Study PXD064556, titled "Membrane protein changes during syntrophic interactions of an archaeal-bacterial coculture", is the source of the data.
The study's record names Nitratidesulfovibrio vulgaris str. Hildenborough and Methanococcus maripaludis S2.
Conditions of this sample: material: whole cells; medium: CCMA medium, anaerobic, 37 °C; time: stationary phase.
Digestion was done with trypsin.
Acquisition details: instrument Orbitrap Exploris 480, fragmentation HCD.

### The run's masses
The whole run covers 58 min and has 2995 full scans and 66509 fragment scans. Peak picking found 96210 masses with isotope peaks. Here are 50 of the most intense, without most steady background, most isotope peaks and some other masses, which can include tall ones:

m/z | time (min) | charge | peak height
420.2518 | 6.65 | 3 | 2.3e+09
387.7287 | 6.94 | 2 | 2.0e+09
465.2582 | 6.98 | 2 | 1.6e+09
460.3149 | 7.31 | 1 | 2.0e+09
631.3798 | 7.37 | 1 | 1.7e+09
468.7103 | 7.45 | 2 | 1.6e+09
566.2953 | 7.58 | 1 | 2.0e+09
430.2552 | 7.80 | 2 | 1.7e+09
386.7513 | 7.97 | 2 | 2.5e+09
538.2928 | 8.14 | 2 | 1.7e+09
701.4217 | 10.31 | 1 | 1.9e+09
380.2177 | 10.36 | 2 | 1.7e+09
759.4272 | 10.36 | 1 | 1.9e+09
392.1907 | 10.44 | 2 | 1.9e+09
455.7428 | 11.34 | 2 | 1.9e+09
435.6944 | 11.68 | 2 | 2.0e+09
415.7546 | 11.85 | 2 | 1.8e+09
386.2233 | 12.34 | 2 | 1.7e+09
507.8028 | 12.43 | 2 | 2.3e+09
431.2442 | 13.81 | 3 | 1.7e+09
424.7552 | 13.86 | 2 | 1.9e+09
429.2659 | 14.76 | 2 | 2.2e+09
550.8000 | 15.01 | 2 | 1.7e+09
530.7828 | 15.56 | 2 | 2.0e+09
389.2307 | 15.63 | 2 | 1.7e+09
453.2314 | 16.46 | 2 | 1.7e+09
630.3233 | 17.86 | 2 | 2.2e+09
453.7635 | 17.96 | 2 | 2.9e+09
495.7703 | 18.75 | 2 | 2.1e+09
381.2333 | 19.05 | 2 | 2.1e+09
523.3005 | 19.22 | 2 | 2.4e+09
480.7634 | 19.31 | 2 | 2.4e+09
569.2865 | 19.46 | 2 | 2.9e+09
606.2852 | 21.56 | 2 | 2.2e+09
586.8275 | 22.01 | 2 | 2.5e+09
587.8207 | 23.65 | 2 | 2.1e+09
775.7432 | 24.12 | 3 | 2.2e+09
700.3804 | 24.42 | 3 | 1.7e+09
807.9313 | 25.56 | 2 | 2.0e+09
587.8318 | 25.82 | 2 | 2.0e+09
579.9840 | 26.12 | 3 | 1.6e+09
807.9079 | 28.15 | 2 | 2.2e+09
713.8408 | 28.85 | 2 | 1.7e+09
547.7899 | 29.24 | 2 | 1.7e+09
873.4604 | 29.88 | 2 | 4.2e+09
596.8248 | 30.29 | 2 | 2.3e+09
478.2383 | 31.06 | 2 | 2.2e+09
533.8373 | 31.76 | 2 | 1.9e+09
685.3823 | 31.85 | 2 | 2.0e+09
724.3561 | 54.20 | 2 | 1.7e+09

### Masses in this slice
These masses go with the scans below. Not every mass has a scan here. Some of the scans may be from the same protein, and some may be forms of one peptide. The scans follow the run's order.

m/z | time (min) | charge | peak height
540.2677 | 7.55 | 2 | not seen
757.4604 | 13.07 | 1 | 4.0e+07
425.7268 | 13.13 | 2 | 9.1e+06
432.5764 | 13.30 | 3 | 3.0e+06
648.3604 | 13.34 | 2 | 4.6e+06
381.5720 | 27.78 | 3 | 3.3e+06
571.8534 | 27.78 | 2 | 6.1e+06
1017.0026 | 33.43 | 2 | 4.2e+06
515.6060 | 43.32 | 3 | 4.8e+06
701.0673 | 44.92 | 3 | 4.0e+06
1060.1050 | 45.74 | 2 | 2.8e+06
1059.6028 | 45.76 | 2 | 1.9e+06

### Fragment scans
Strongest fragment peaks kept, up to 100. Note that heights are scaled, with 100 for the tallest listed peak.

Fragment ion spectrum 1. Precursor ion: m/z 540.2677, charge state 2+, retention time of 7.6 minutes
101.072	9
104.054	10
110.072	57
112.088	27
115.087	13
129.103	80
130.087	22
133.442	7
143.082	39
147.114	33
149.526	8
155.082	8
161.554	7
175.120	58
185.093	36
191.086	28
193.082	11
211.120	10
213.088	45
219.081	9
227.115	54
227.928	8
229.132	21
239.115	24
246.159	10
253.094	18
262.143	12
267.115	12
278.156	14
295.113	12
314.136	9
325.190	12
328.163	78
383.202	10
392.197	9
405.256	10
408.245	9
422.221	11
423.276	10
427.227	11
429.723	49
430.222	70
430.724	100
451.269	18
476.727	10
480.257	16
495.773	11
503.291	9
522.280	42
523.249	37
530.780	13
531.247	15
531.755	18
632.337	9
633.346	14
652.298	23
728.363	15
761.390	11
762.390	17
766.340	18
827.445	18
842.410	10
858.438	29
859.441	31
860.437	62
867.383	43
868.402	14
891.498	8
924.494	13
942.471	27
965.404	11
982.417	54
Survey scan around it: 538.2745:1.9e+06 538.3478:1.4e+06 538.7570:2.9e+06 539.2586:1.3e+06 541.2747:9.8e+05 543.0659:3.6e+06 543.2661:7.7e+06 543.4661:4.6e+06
Fragment ions:
| m/z | ion |
|---|---|
| 175.120 | y1 |
| 728.363 | y8 |
| 827.445 | y9 |
| 942.471 | y10 |
| 253.094 | b2 |
| 531.755 | parent-NH3^2+ |
| 110.072 | immonium H |
| 112.088 | immonium R-NH3 |
Call: HDVAGADAAPR [low]

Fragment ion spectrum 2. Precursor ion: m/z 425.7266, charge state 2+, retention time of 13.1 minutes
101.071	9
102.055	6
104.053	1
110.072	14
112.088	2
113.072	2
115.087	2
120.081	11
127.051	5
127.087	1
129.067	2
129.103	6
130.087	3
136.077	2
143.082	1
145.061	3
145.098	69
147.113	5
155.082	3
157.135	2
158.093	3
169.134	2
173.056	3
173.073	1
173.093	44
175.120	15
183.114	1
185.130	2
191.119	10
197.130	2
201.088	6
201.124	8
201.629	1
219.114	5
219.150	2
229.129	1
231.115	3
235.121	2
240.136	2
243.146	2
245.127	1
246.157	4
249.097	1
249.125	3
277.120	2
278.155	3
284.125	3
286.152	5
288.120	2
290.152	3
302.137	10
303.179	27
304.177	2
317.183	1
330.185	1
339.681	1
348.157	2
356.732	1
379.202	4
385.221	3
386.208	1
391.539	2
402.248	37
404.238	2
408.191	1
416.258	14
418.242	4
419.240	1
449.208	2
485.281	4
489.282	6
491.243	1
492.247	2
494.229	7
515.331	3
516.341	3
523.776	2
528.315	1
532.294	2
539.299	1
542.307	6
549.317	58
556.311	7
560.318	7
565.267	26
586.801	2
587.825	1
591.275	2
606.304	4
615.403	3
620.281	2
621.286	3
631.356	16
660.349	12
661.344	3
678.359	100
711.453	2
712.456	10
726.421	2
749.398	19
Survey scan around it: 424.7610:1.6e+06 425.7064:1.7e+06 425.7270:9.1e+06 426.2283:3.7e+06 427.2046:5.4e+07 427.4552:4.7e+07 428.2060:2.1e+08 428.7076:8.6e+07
Fragment ions:
| m/z | ion |
|---|---|
| 175.120 | y1 |
| 246.157 | y2 |
| 303.179 | y3 |
| 402.248 | y4 |
| 201.629 | y4^2+ |
| 549.317 | y5 |
| 678.359 | y6 |
| 339.681 | y6^2+ |
| 749.398 | y7 |
| 173.093 | b2 |
| 302.137 | b3 |
| 449.208 | b4 |
| 158.093 | y1-NH3 |
| 229.129 | y2-NH3 |
| 286.152 | y3-NH3 |
| 385.221 | y4-NH3 |
| 532.294 | y5-NH3 |
| 660.349 | y6-H2O |
| 155.082 | b2-H2O |
| 284.125 | b3-H2O |
| 145.098 | a2 |
| 101.071 | internal-GA-CO |
| 129.067 | internal-GA |
| 201.088 | internal-AE |
| 249.125 | internal-EF-CO |
| 277.120 | internal-EF |
| 348.157 | internal-AEF |
| 102.055 | immonium E |
| 112.088 | immonium R-NH3 |
| 120.081 | immonium F |
Call: TAEFVGAR [very high]
Apparently also in the isolation window: AFAAAGVSR [z=2] - b2 219.114, b3 290.152, y4 418.242, y5 489.282, y6 560.318, y7 631.356

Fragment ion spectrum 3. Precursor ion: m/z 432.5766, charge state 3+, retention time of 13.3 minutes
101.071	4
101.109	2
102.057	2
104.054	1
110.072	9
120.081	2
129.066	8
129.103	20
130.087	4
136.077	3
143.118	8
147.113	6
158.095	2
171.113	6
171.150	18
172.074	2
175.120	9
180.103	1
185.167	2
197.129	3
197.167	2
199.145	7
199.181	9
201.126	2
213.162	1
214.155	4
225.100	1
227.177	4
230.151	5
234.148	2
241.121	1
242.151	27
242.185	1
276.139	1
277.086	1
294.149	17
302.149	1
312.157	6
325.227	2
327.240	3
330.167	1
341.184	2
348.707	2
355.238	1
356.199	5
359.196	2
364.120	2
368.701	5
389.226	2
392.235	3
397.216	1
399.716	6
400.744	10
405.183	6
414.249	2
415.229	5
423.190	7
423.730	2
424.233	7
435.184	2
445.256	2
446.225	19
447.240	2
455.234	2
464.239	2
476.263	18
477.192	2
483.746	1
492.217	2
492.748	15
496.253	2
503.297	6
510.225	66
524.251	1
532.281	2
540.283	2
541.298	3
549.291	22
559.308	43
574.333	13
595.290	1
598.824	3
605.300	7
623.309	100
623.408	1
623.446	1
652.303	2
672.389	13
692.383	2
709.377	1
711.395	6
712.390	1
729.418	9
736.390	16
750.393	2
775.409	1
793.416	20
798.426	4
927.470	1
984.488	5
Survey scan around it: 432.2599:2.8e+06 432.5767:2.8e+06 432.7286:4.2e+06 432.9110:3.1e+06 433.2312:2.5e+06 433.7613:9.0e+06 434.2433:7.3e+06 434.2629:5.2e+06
Fragment ions:
| m/z | ion |
|---|---|
| 175.120 | y1 |
| 503.297 | y4 |
| 574.333 | y5 |
| 711.395 | y6 |
| 356.199 | y6^2+ |
| 798.426 | y7 |
| 399.716 | y7^2+ |
| 927.470 | y8 |
| 464.239 | y8^2+ |
| 984.488 | y9 |
| 492.748 | y9^2+ |
| 549.291 | y10^2+ |
| 598.824 | y11^2+ |
| 199.145 | b2 |
| 793.416 | b8 |
| 397.216 | b8^2+ |
| 158.095 | y1-NH3 |
| 455.234 | y8-H2O^2+ |
| 483.746 | y9-H2O^2+ |
| 540.283 | y10-H2O^2+ |
| 775.409 | b8-H2O |
| 171.150 | a2 |
| 101.071 | immonium Q |
| 102.057 | immonium E |
| 110.072 | immonium H |
Call: VVLGESHASLQR [very high]
Apparently also in the isolation window: AGILSEM[Oxidation]K [z=2] - b2 129.066, y1 147.113, b3 242.151, y2 294.149, b4 355.238, y3 423.190, y4 510.225, y5 623.309, y6 736.390

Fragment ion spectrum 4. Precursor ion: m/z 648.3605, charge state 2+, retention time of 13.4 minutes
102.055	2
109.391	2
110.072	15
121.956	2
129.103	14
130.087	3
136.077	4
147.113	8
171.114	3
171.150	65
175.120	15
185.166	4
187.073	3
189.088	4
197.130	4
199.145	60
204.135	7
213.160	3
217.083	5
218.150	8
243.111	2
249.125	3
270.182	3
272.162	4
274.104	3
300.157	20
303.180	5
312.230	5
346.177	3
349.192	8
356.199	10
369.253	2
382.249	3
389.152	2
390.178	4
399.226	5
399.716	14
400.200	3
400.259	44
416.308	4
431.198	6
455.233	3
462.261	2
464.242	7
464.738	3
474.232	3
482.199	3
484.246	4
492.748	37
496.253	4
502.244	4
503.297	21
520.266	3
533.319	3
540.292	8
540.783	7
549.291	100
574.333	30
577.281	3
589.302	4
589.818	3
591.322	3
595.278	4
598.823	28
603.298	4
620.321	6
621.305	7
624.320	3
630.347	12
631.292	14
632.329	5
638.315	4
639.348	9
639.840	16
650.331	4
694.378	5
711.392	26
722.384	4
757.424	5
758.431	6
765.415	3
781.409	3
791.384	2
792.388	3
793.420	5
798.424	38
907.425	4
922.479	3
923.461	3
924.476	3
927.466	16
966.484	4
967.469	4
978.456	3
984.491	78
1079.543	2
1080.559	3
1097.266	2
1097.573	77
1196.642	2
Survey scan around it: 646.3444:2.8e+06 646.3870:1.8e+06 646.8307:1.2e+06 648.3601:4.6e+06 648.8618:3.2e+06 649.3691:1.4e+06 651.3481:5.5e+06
Same neutral mass as scan 3, at another charge and at about the same time. Recurring here: that scan's y7, y7^2+, y8, y8^2+, y9, y9^2+, y10^2+ and y11^2+.
Fragment ions:
| m/z | ion |
|---|---|
| 175.120 | y1 |
| 303.180 | y2 |
| 503.297 | y4 |
| 574.333 | y5 |
| 711.392 | y6 |
| 356.199 | y6^2+ |
| 798.424 | y7 |
| 399.716 | y7^2+ |
| 927.466 | y8 |
| 464.242 | y8^2+ |
| 984.491 | y9 |
| 492.748 | y9^2+ |
| 1097.573 | y10 |
| 549.291 | y10^2+ |
| 1196.642 | y11 |
| 598.823 | y11^2+ |
| 199.145 | b2 |
| 312.230 | b3 |
| 369.253 | b4 |
| 722.384 | b7 |
| 793.420 | b8 |
| 455.233 | y8-H2O^2+ |
| 966.484 | y9-H2O |
| 967.469 | y9-NH3 |
| 1080.559 | y10-NH3 |
| 540.783 | y10-NH3^2+ |
| 589.818 | y11-H2O^2+ |
| 171.150 | a2 |
| 639.348 | parent-H2O^2+ |
| 639.840 | parent-NH3^2+ |
| 171.114 | internal-LG |
| 185.166 | internal-VL-CO |
| 187.073 | internal-GE |
| 189.088 | internal-ES-CO |
| 213.160 | internal-VL |
| 217.083 | internal-ES |
| 270.182 | internal-VLG |
| 272.162 | internal-ASL |
| 274.104 | internal-GES |
| 300.157 | internal-LGE |
| 399.226 | internal-VLGE |
| 102.055 | immonium E |
| 110.072 | immonium H |
Call: VVLGESHASLQR [very high]

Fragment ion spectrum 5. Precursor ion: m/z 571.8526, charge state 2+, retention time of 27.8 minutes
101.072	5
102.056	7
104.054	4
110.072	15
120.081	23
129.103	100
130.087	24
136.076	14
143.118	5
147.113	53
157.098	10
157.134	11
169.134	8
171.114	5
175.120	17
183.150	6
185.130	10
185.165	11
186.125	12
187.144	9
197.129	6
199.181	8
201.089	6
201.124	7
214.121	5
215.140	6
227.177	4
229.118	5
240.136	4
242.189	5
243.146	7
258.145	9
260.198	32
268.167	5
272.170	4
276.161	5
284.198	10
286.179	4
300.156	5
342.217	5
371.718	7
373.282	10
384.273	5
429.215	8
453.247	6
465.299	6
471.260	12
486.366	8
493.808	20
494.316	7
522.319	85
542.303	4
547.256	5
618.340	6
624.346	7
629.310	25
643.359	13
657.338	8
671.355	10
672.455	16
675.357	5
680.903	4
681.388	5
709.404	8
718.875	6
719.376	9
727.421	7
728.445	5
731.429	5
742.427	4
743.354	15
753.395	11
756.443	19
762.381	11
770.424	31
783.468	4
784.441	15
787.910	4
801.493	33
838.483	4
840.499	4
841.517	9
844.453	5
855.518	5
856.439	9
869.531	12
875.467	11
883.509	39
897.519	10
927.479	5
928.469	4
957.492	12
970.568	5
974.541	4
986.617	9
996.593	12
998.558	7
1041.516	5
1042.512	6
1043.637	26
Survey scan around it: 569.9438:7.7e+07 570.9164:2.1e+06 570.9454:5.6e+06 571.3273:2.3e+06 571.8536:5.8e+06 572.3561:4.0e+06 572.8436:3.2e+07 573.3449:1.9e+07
Fragment ions:
| m/z | ion |
|---|---|
| 147.113 | y1 |
| 260.198 | y2 |
| 373.282 | y3 |
| 486.366 | y4 |
| 672.455 | y5 |
| 801.493 | y6 |
| 465.299 | y7^2+ |
| 986.617 | y8 |
| 493.808 | y8^2+ |
| 1043.637 | y9 |
| 522.319 | y9^2+ |
| 157.098 | b2 |
| 214.121 | b3 |
| 342.217 | b4 |
| 471.260 | b5 |
| 657.338 | b6 |
| 770.424 | b7 |
| 883.509 | b8 |
| 996.593 | b9 |
| 130.087 | y1-NH3 |
| 242.189 | y2-H2O |
| 453.247 | b5-H2O |
| 753.395 | b7-NH3 |
| 129.103 | a2 |
| 186.125 | a3 |
| 742.427 | a7 |
| 855.518 | a8 |
| 199.181 | internal-LL-CO |
| 227.177 | internal-LL |
| 240.136 | internal-KE-H2O |
| 243.146 | internal-GGK |
| 258.145 | internal-KE |
| 429.215 | internal-EWL |
| 542.303 | internal-EWLL |
| 102.056 | immonium E |
Call: VGGKEWLLLK [very high]

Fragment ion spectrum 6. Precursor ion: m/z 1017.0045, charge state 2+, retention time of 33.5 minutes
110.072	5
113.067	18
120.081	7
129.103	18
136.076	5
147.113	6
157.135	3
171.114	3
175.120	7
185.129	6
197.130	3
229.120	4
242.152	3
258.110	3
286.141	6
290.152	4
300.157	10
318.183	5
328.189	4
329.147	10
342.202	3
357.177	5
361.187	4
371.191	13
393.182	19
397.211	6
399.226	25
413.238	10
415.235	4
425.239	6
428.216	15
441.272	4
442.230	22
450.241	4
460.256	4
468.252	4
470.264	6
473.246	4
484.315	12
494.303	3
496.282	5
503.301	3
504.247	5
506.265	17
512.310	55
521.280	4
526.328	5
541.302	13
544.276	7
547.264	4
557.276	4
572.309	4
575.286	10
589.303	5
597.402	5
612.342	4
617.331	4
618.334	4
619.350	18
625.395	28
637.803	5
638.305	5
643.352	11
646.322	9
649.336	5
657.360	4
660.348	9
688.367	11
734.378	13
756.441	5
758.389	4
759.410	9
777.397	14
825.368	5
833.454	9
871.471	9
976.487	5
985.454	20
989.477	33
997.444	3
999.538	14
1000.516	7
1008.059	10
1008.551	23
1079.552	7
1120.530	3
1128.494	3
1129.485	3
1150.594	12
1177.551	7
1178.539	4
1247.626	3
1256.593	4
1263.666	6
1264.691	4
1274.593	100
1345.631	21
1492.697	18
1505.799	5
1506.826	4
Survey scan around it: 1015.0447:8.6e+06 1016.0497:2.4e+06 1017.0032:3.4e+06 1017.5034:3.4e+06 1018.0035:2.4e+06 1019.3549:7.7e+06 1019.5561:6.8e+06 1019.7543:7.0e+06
Fragment ions:
| m/z | ion |
|---|---|
| 147.113 | y1 |
| 450.241 | y4 |
| 521.280 | y5 |
| 649.336 | y6 |
| 777.397 | y8 |
| 989.477 | y10 |
| 1120.530 | y11 |
| 1177.551 | y12 |
| 1274.593 | y13 |
| 637.803 | y13^2+ |
| 1345.631 | y14 |
| 1492.697 | y15 |
| 371.191 | b4 |
| 442.230 | b5 |
| 541.302 | b6 |
| 688.367 | b7 |
| 759.410 | b8 |
| 1256.593 | b13 |
| 129.103 | y1-H2O |
| 504.247 | y5-NH3 |
| 286.141 | internal-DAV |
| 300.157 | internal-ALD |
| 318.183 | internal-AVF |
| 399.226 | internal-LDAV |
| 120.081 | immonium F |
| 638.305 | y13^2+ isotope |
Call: AALDAVFAPGMPDGAQATAMK [very high]
Apparently also in the isolation window: QTGKLELIASENFVSAAVR [z=2] - y1 175.120, b4 415.235, b6 657.360, y10 1079.552, y11 1150.594, y14 1505.799

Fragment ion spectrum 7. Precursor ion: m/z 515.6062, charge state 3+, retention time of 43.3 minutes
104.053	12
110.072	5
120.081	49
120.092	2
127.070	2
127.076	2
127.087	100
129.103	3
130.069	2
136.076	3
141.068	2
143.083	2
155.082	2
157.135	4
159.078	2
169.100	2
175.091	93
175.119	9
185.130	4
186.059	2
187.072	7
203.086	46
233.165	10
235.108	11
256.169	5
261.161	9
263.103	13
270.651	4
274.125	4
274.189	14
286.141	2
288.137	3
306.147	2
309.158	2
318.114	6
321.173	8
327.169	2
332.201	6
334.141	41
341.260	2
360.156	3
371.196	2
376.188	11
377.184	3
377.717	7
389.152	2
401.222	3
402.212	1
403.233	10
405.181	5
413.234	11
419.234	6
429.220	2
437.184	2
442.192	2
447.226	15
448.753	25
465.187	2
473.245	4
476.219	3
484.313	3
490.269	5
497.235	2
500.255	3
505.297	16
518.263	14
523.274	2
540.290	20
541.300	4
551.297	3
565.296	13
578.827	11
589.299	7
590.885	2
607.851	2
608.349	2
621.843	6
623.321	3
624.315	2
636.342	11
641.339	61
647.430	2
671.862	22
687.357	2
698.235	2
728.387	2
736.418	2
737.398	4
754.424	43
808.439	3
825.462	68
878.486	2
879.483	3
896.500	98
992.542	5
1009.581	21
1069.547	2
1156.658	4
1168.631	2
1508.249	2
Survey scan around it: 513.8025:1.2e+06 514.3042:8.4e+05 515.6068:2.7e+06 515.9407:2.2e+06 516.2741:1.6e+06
Fragment ions:
| m/z | ion |
|---|---|
| 175.119 | y1 |
| 274.189 | y2 |
| 403.233 | y3 |
| 540.290 | y4 |
| 270.651 | y4^2+ |
| 641.339 | y5 |
| 321.173 | y5^2+ |
| 754.424 | y6 |
| 377.717 | y6^2+ |
| 825.462 | y7 |
| 413.234 | y7^2+ |
| 896.500 | y8 |
| 448.753 | y8^2+ |
| 1009.581 | y9 |
| 505.297 | y9^2+ |
| 1156.658 | y10 |
| 578.827 | y10^2+ |
| 636.342 | y11^2+ |
| 671.862 | y12^2+ |
| 203.086 | b2 |
| 274.125 | b3 |
| 389.152 | b4 |
| 623.321 | y5-H2O |
| 624.315 | y5-NH3 |
| 736.418 | y6-H2O |
| 737.398 | y6-NH3 |
| 808.439 | y7-NH3 |
| 878.486 | y8-H2O |
| 879.483 | y8-NH3 |
| 728.387 | y13-H2O^2+ |
| 175.091 | a2 |
| 143.083 | internal-AA |
| 157.135 | internal-LA-CO |
| 159.078 | internal-AD-CO |
| 185.130 | internal-LA |
| 187.072 | internal-AD |
| 233.165 | internal-FL-CO |
| 235.108 | internal-DF-CO |
| 256.169 | internal-LAA |
| 261.161 | internal-FL |
| 263.103 | internal-DF |
| 318.114 | internal-MAD |
| 332.201 | internal-FLA |
| 334.141 | internal-ADF |
| 376.188 | internal-DFL |
| 447.226 | internal-ADFL |
| 104.053 | immonium M |
| 110.072 | immonium H |
| 120.081 | immonium F |
Call: AMADFLAAITHEVR [very high]

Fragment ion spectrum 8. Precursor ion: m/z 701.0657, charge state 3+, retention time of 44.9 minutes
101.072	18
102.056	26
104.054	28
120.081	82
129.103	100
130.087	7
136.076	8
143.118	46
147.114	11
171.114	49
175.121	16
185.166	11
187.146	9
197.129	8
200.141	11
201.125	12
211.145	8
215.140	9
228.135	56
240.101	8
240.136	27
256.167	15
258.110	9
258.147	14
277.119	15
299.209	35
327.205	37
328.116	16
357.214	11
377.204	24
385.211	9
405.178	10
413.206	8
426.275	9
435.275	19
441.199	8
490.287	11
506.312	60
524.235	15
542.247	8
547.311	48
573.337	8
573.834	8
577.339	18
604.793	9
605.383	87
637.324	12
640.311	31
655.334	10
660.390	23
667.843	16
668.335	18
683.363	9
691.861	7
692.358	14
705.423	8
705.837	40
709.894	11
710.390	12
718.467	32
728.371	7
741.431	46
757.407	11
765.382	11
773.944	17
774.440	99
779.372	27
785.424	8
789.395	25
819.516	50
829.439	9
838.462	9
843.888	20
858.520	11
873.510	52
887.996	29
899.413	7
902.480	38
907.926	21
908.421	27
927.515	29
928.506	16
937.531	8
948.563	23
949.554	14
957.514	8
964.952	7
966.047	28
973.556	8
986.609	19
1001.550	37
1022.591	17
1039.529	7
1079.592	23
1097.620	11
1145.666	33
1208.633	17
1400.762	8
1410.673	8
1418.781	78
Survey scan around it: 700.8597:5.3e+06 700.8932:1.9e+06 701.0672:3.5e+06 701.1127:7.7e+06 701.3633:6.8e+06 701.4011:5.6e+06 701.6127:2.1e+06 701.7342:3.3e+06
Fragment ions:
| m/z | ion |
|---|---|
| 175.121 | y1 |
| 435.275 | y3 |
| 506.312 | y4 |
| 605.383 | y5 |
| 718.467 | y6 |
| 819.516 | y7 |
| 948.563 | y8 |
| 1079.592 | y9 |
| 1208.633 | y10 |
| 1418.781 | y12 |
| 709.894 | y12^2+ |
| 773.944 | y13^2+ |
| 838.462 | y14^2+ |
| 887.996 | y15^2+ |
| 937.531 | y16^2+ |
| 966.047 | y17^2+ |
| 1001.550 | y18^2+ |
| 171.114 | b2 |
| 228.135 | b3 |
| 327.205 | b4 |
| 426.275 | b5 |
| 1022.591 | b10 |
| 692.358 | b13^2+ |
| 1400.762 | y12-H2O |
| 683.363 | b13-H2O^2+ |
| 143.118 | a2 |
| 200.141 | a3 |
| 299.209 | a4 |
| 187.146 | internal-TL-CO |
| 197.129 | internal-TL-H2O |
| 211.145 | internal-PL |
| 215.140 | internal-TL |
| 240.136 | internal-EK-H2O |
| 256.167 | internal-GVV |
| 258.147 | internal-EK |
| 357.214 | internal-VEK |
| 385.211 | internal-GVVE |
| 102.056 | immonium E |
| 104.054 | immonium M |
| 120.081 | immonium F |
| 710.390 | y12^2+ isotope |
Call: VAGVVEKPLEMETLVAFLR [very high]
Apparently also in the isolation window: KFSTISKDDADAMFEQLVNLGLTEK [z=4] - y1 147.114, y3 377.204, y4 490.287, y5 547.311, b5 577.339, y7 774.440, y8 873.510, b13 1410.673

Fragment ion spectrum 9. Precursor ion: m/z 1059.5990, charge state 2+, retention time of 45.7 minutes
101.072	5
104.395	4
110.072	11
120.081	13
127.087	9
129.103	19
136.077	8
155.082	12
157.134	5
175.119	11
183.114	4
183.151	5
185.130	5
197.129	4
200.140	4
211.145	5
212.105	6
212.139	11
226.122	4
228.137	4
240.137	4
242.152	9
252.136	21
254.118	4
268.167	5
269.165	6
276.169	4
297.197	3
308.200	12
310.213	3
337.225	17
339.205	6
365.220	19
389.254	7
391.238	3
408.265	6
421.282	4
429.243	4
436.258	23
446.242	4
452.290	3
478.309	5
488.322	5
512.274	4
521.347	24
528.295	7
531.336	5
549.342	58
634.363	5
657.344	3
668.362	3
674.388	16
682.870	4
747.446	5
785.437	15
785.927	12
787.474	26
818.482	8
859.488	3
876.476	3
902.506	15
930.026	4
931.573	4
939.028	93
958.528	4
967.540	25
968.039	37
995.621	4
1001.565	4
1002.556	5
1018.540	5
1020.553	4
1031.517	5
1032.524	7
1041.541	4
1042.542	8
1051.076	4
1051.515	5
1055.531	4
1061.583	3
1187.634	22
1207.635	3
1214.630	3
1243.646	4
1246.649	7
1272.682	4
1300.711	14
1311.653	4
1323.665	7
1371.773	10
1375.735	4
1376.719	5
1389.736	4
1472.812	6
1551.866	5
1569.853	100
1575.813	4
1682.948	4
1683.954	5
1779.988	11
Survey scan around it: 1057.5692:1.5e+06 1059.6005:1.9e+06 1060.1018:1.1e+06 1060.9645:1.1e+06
Fragment ions:
| m/z | ion |
|---|---|
| 175.119 | y1 |
| 276.169 | y2 |
| 389.254 | y3 |
| 488.322 | y4 |
| 674.388 | y6 |
| 787.474 | y7 |
| 902.506 | y8 |
| 1001.565 | y9 |
| 1187.634 | y11 |
| 1300.711 | y12 |
| 1371.773 | y13 |
| 1472.812 | y14 |
| 1569.853 | y15 |
| 785.437 | y15^2+ |
| 1682.948 | y16 |
| 1779.988 | y17 |
| 939.028 | y18^2+ |
| 967.540 | y19^2+ |
| 185.130 | b2 |
| 242.152 | b3 |
| 339.205 | b4 |
| 436.258 | b5 |
| 549.342 | b6 |
| 747.446 | b8 |
| 818.482 | b9 |
| 931.573 | b10 |
| 1551.866 | y15-H2O |
| 930.026 | y18-H2O^2+ |
| 958.528 | y19-H2O^2+ |
| 531.336 | b6-H2O |
| 157.134 | a2 |
| 408.265 | a5 |
| 521.347 | a6 |
| 1051.076 | parent-NH3^2+ |
| 127.087 | internal-GP-CO |
| 155.082 | internal-GP |
| 183.151 | internal-PL-CO |
| 211.145 | internal-PL |
| 226.122 | internal-AGP |
| 252.136 | internal-GPP |
| 308.200 | internal-PPL |
| 365.220 | internal-GPPL |
| 512.274 | internal-PTALE |
| 968.039 | y19^2+ isotope |
| 1683.954 | y16 isotope |
Call: LAGPPLPTALEGVDIGEVLTR [very high]

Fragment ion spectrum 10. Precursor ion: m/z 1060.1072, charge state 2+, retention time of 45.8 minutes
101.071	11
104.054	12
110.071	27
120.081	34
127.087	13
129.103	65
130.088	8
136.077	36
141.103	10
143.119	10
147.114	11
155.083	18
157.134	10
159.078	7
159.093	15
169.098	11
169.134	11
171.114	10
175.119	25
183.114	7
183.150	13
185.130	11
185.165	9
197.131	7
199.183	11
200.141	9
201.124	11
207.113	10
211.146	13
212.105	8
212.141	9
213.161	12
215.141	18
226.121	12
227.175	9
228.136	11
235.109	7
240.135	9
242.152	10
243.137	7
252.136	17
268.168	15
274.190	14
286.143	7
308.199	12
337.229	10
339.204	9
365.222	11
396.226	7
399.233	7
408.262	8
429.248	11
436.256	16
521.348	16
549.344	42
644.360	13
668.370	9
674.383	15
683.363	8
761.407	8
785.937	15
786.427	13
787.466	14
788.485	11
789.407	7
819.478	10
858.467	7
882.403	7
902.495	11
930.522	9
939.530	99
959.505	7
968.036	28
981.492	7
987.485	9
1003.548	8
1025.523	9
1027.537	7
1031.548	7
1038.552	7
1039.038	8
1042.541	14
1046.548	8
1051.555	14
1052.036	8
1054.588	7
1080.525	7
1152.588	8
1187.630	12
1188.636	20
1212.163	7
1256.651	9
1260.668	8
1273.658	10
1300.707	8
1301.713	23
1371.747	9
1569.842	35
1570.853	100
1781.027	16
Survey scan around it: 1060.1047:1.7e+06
Fragment ions:
| m/z | ion |
|---|---|
| 175.119 | y1 |
| 674.383 | y6 |
| 787.466 | y7 |
| 902.495 | y8 |
| 1187.630 | y11 |
| 1300.707 | y12 |
| 1371.747 | y13 |
| 1569.842 | y15 |
| 185.130 | b2 |
| 242.152 | b3 |
| 339.204 | b4 |
| 436.256 | b5 |
| 549.344 | b6 |
| 930.522 | y18-NH3^2+ |
| 157.134 | a2 |
| 408.262 | a5 |
| 521.348 | a6 |
| 1188.636 | y11 isotope |
| 1301.713 | y12 isotope |
| 1570.853 | y15 isotope |
Call: LAGPPLPTALEGVDIGEVLTR with an M+1 precursor [very high]

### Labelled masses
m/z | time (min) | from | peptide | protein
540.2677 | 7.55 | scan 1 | HDVAGADAAPR (uncertain) | histidine kinase (Q726P4), if the peptide is right
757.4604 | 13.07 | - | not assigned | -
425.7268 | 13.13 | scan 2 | TAEFVGAR | histidine kinase (Q726P4)
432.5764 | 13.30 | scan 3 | VVLGESHASLQR | histidine kinase (Q726P4)
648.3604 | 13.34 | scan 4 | VVLGESHASLQR | histidine kinase (Q726P4)
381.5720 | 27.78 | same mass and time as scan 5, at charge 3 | VGGKEWLLLK | histidine kinase (Q726P4)
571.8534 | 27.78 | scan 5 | VGGKEWLLLK | histidine kinase (Q726P4)
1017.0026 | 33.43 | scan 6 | AALDAVFAPGMPDGAQATAMK | histidine kinase (Q726P4)
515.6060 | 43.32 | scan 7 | AMADFLAAITHEVR | histidine kinase (Q726P4)
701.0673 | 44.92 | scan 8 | VAGVVEKPLEMETLVAFLR | histidine kinase (Q726P4)
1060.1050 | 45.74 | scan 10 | LAGPPLPTALEGVDIGEVLTR with an M+1 precursor | histidine kinase (Q726P4)
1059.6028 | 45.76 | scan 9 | LAGPPLPTALEGVDIGEVLTR | histidine kinase (Q726P4)

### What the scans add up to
- Scans 2, 3, 4, 5, 6, 7, 8, 9 and 10: 7 peptides of histidine kinase (DVU_3062, Q726P4, Nitratidesulfovibrio vulgaris). These scans cover residues 249-256, 265-278, 509-520, 610-630, 793-811 and 959-989 of its 1080 residues. Scan 1 may belong here too.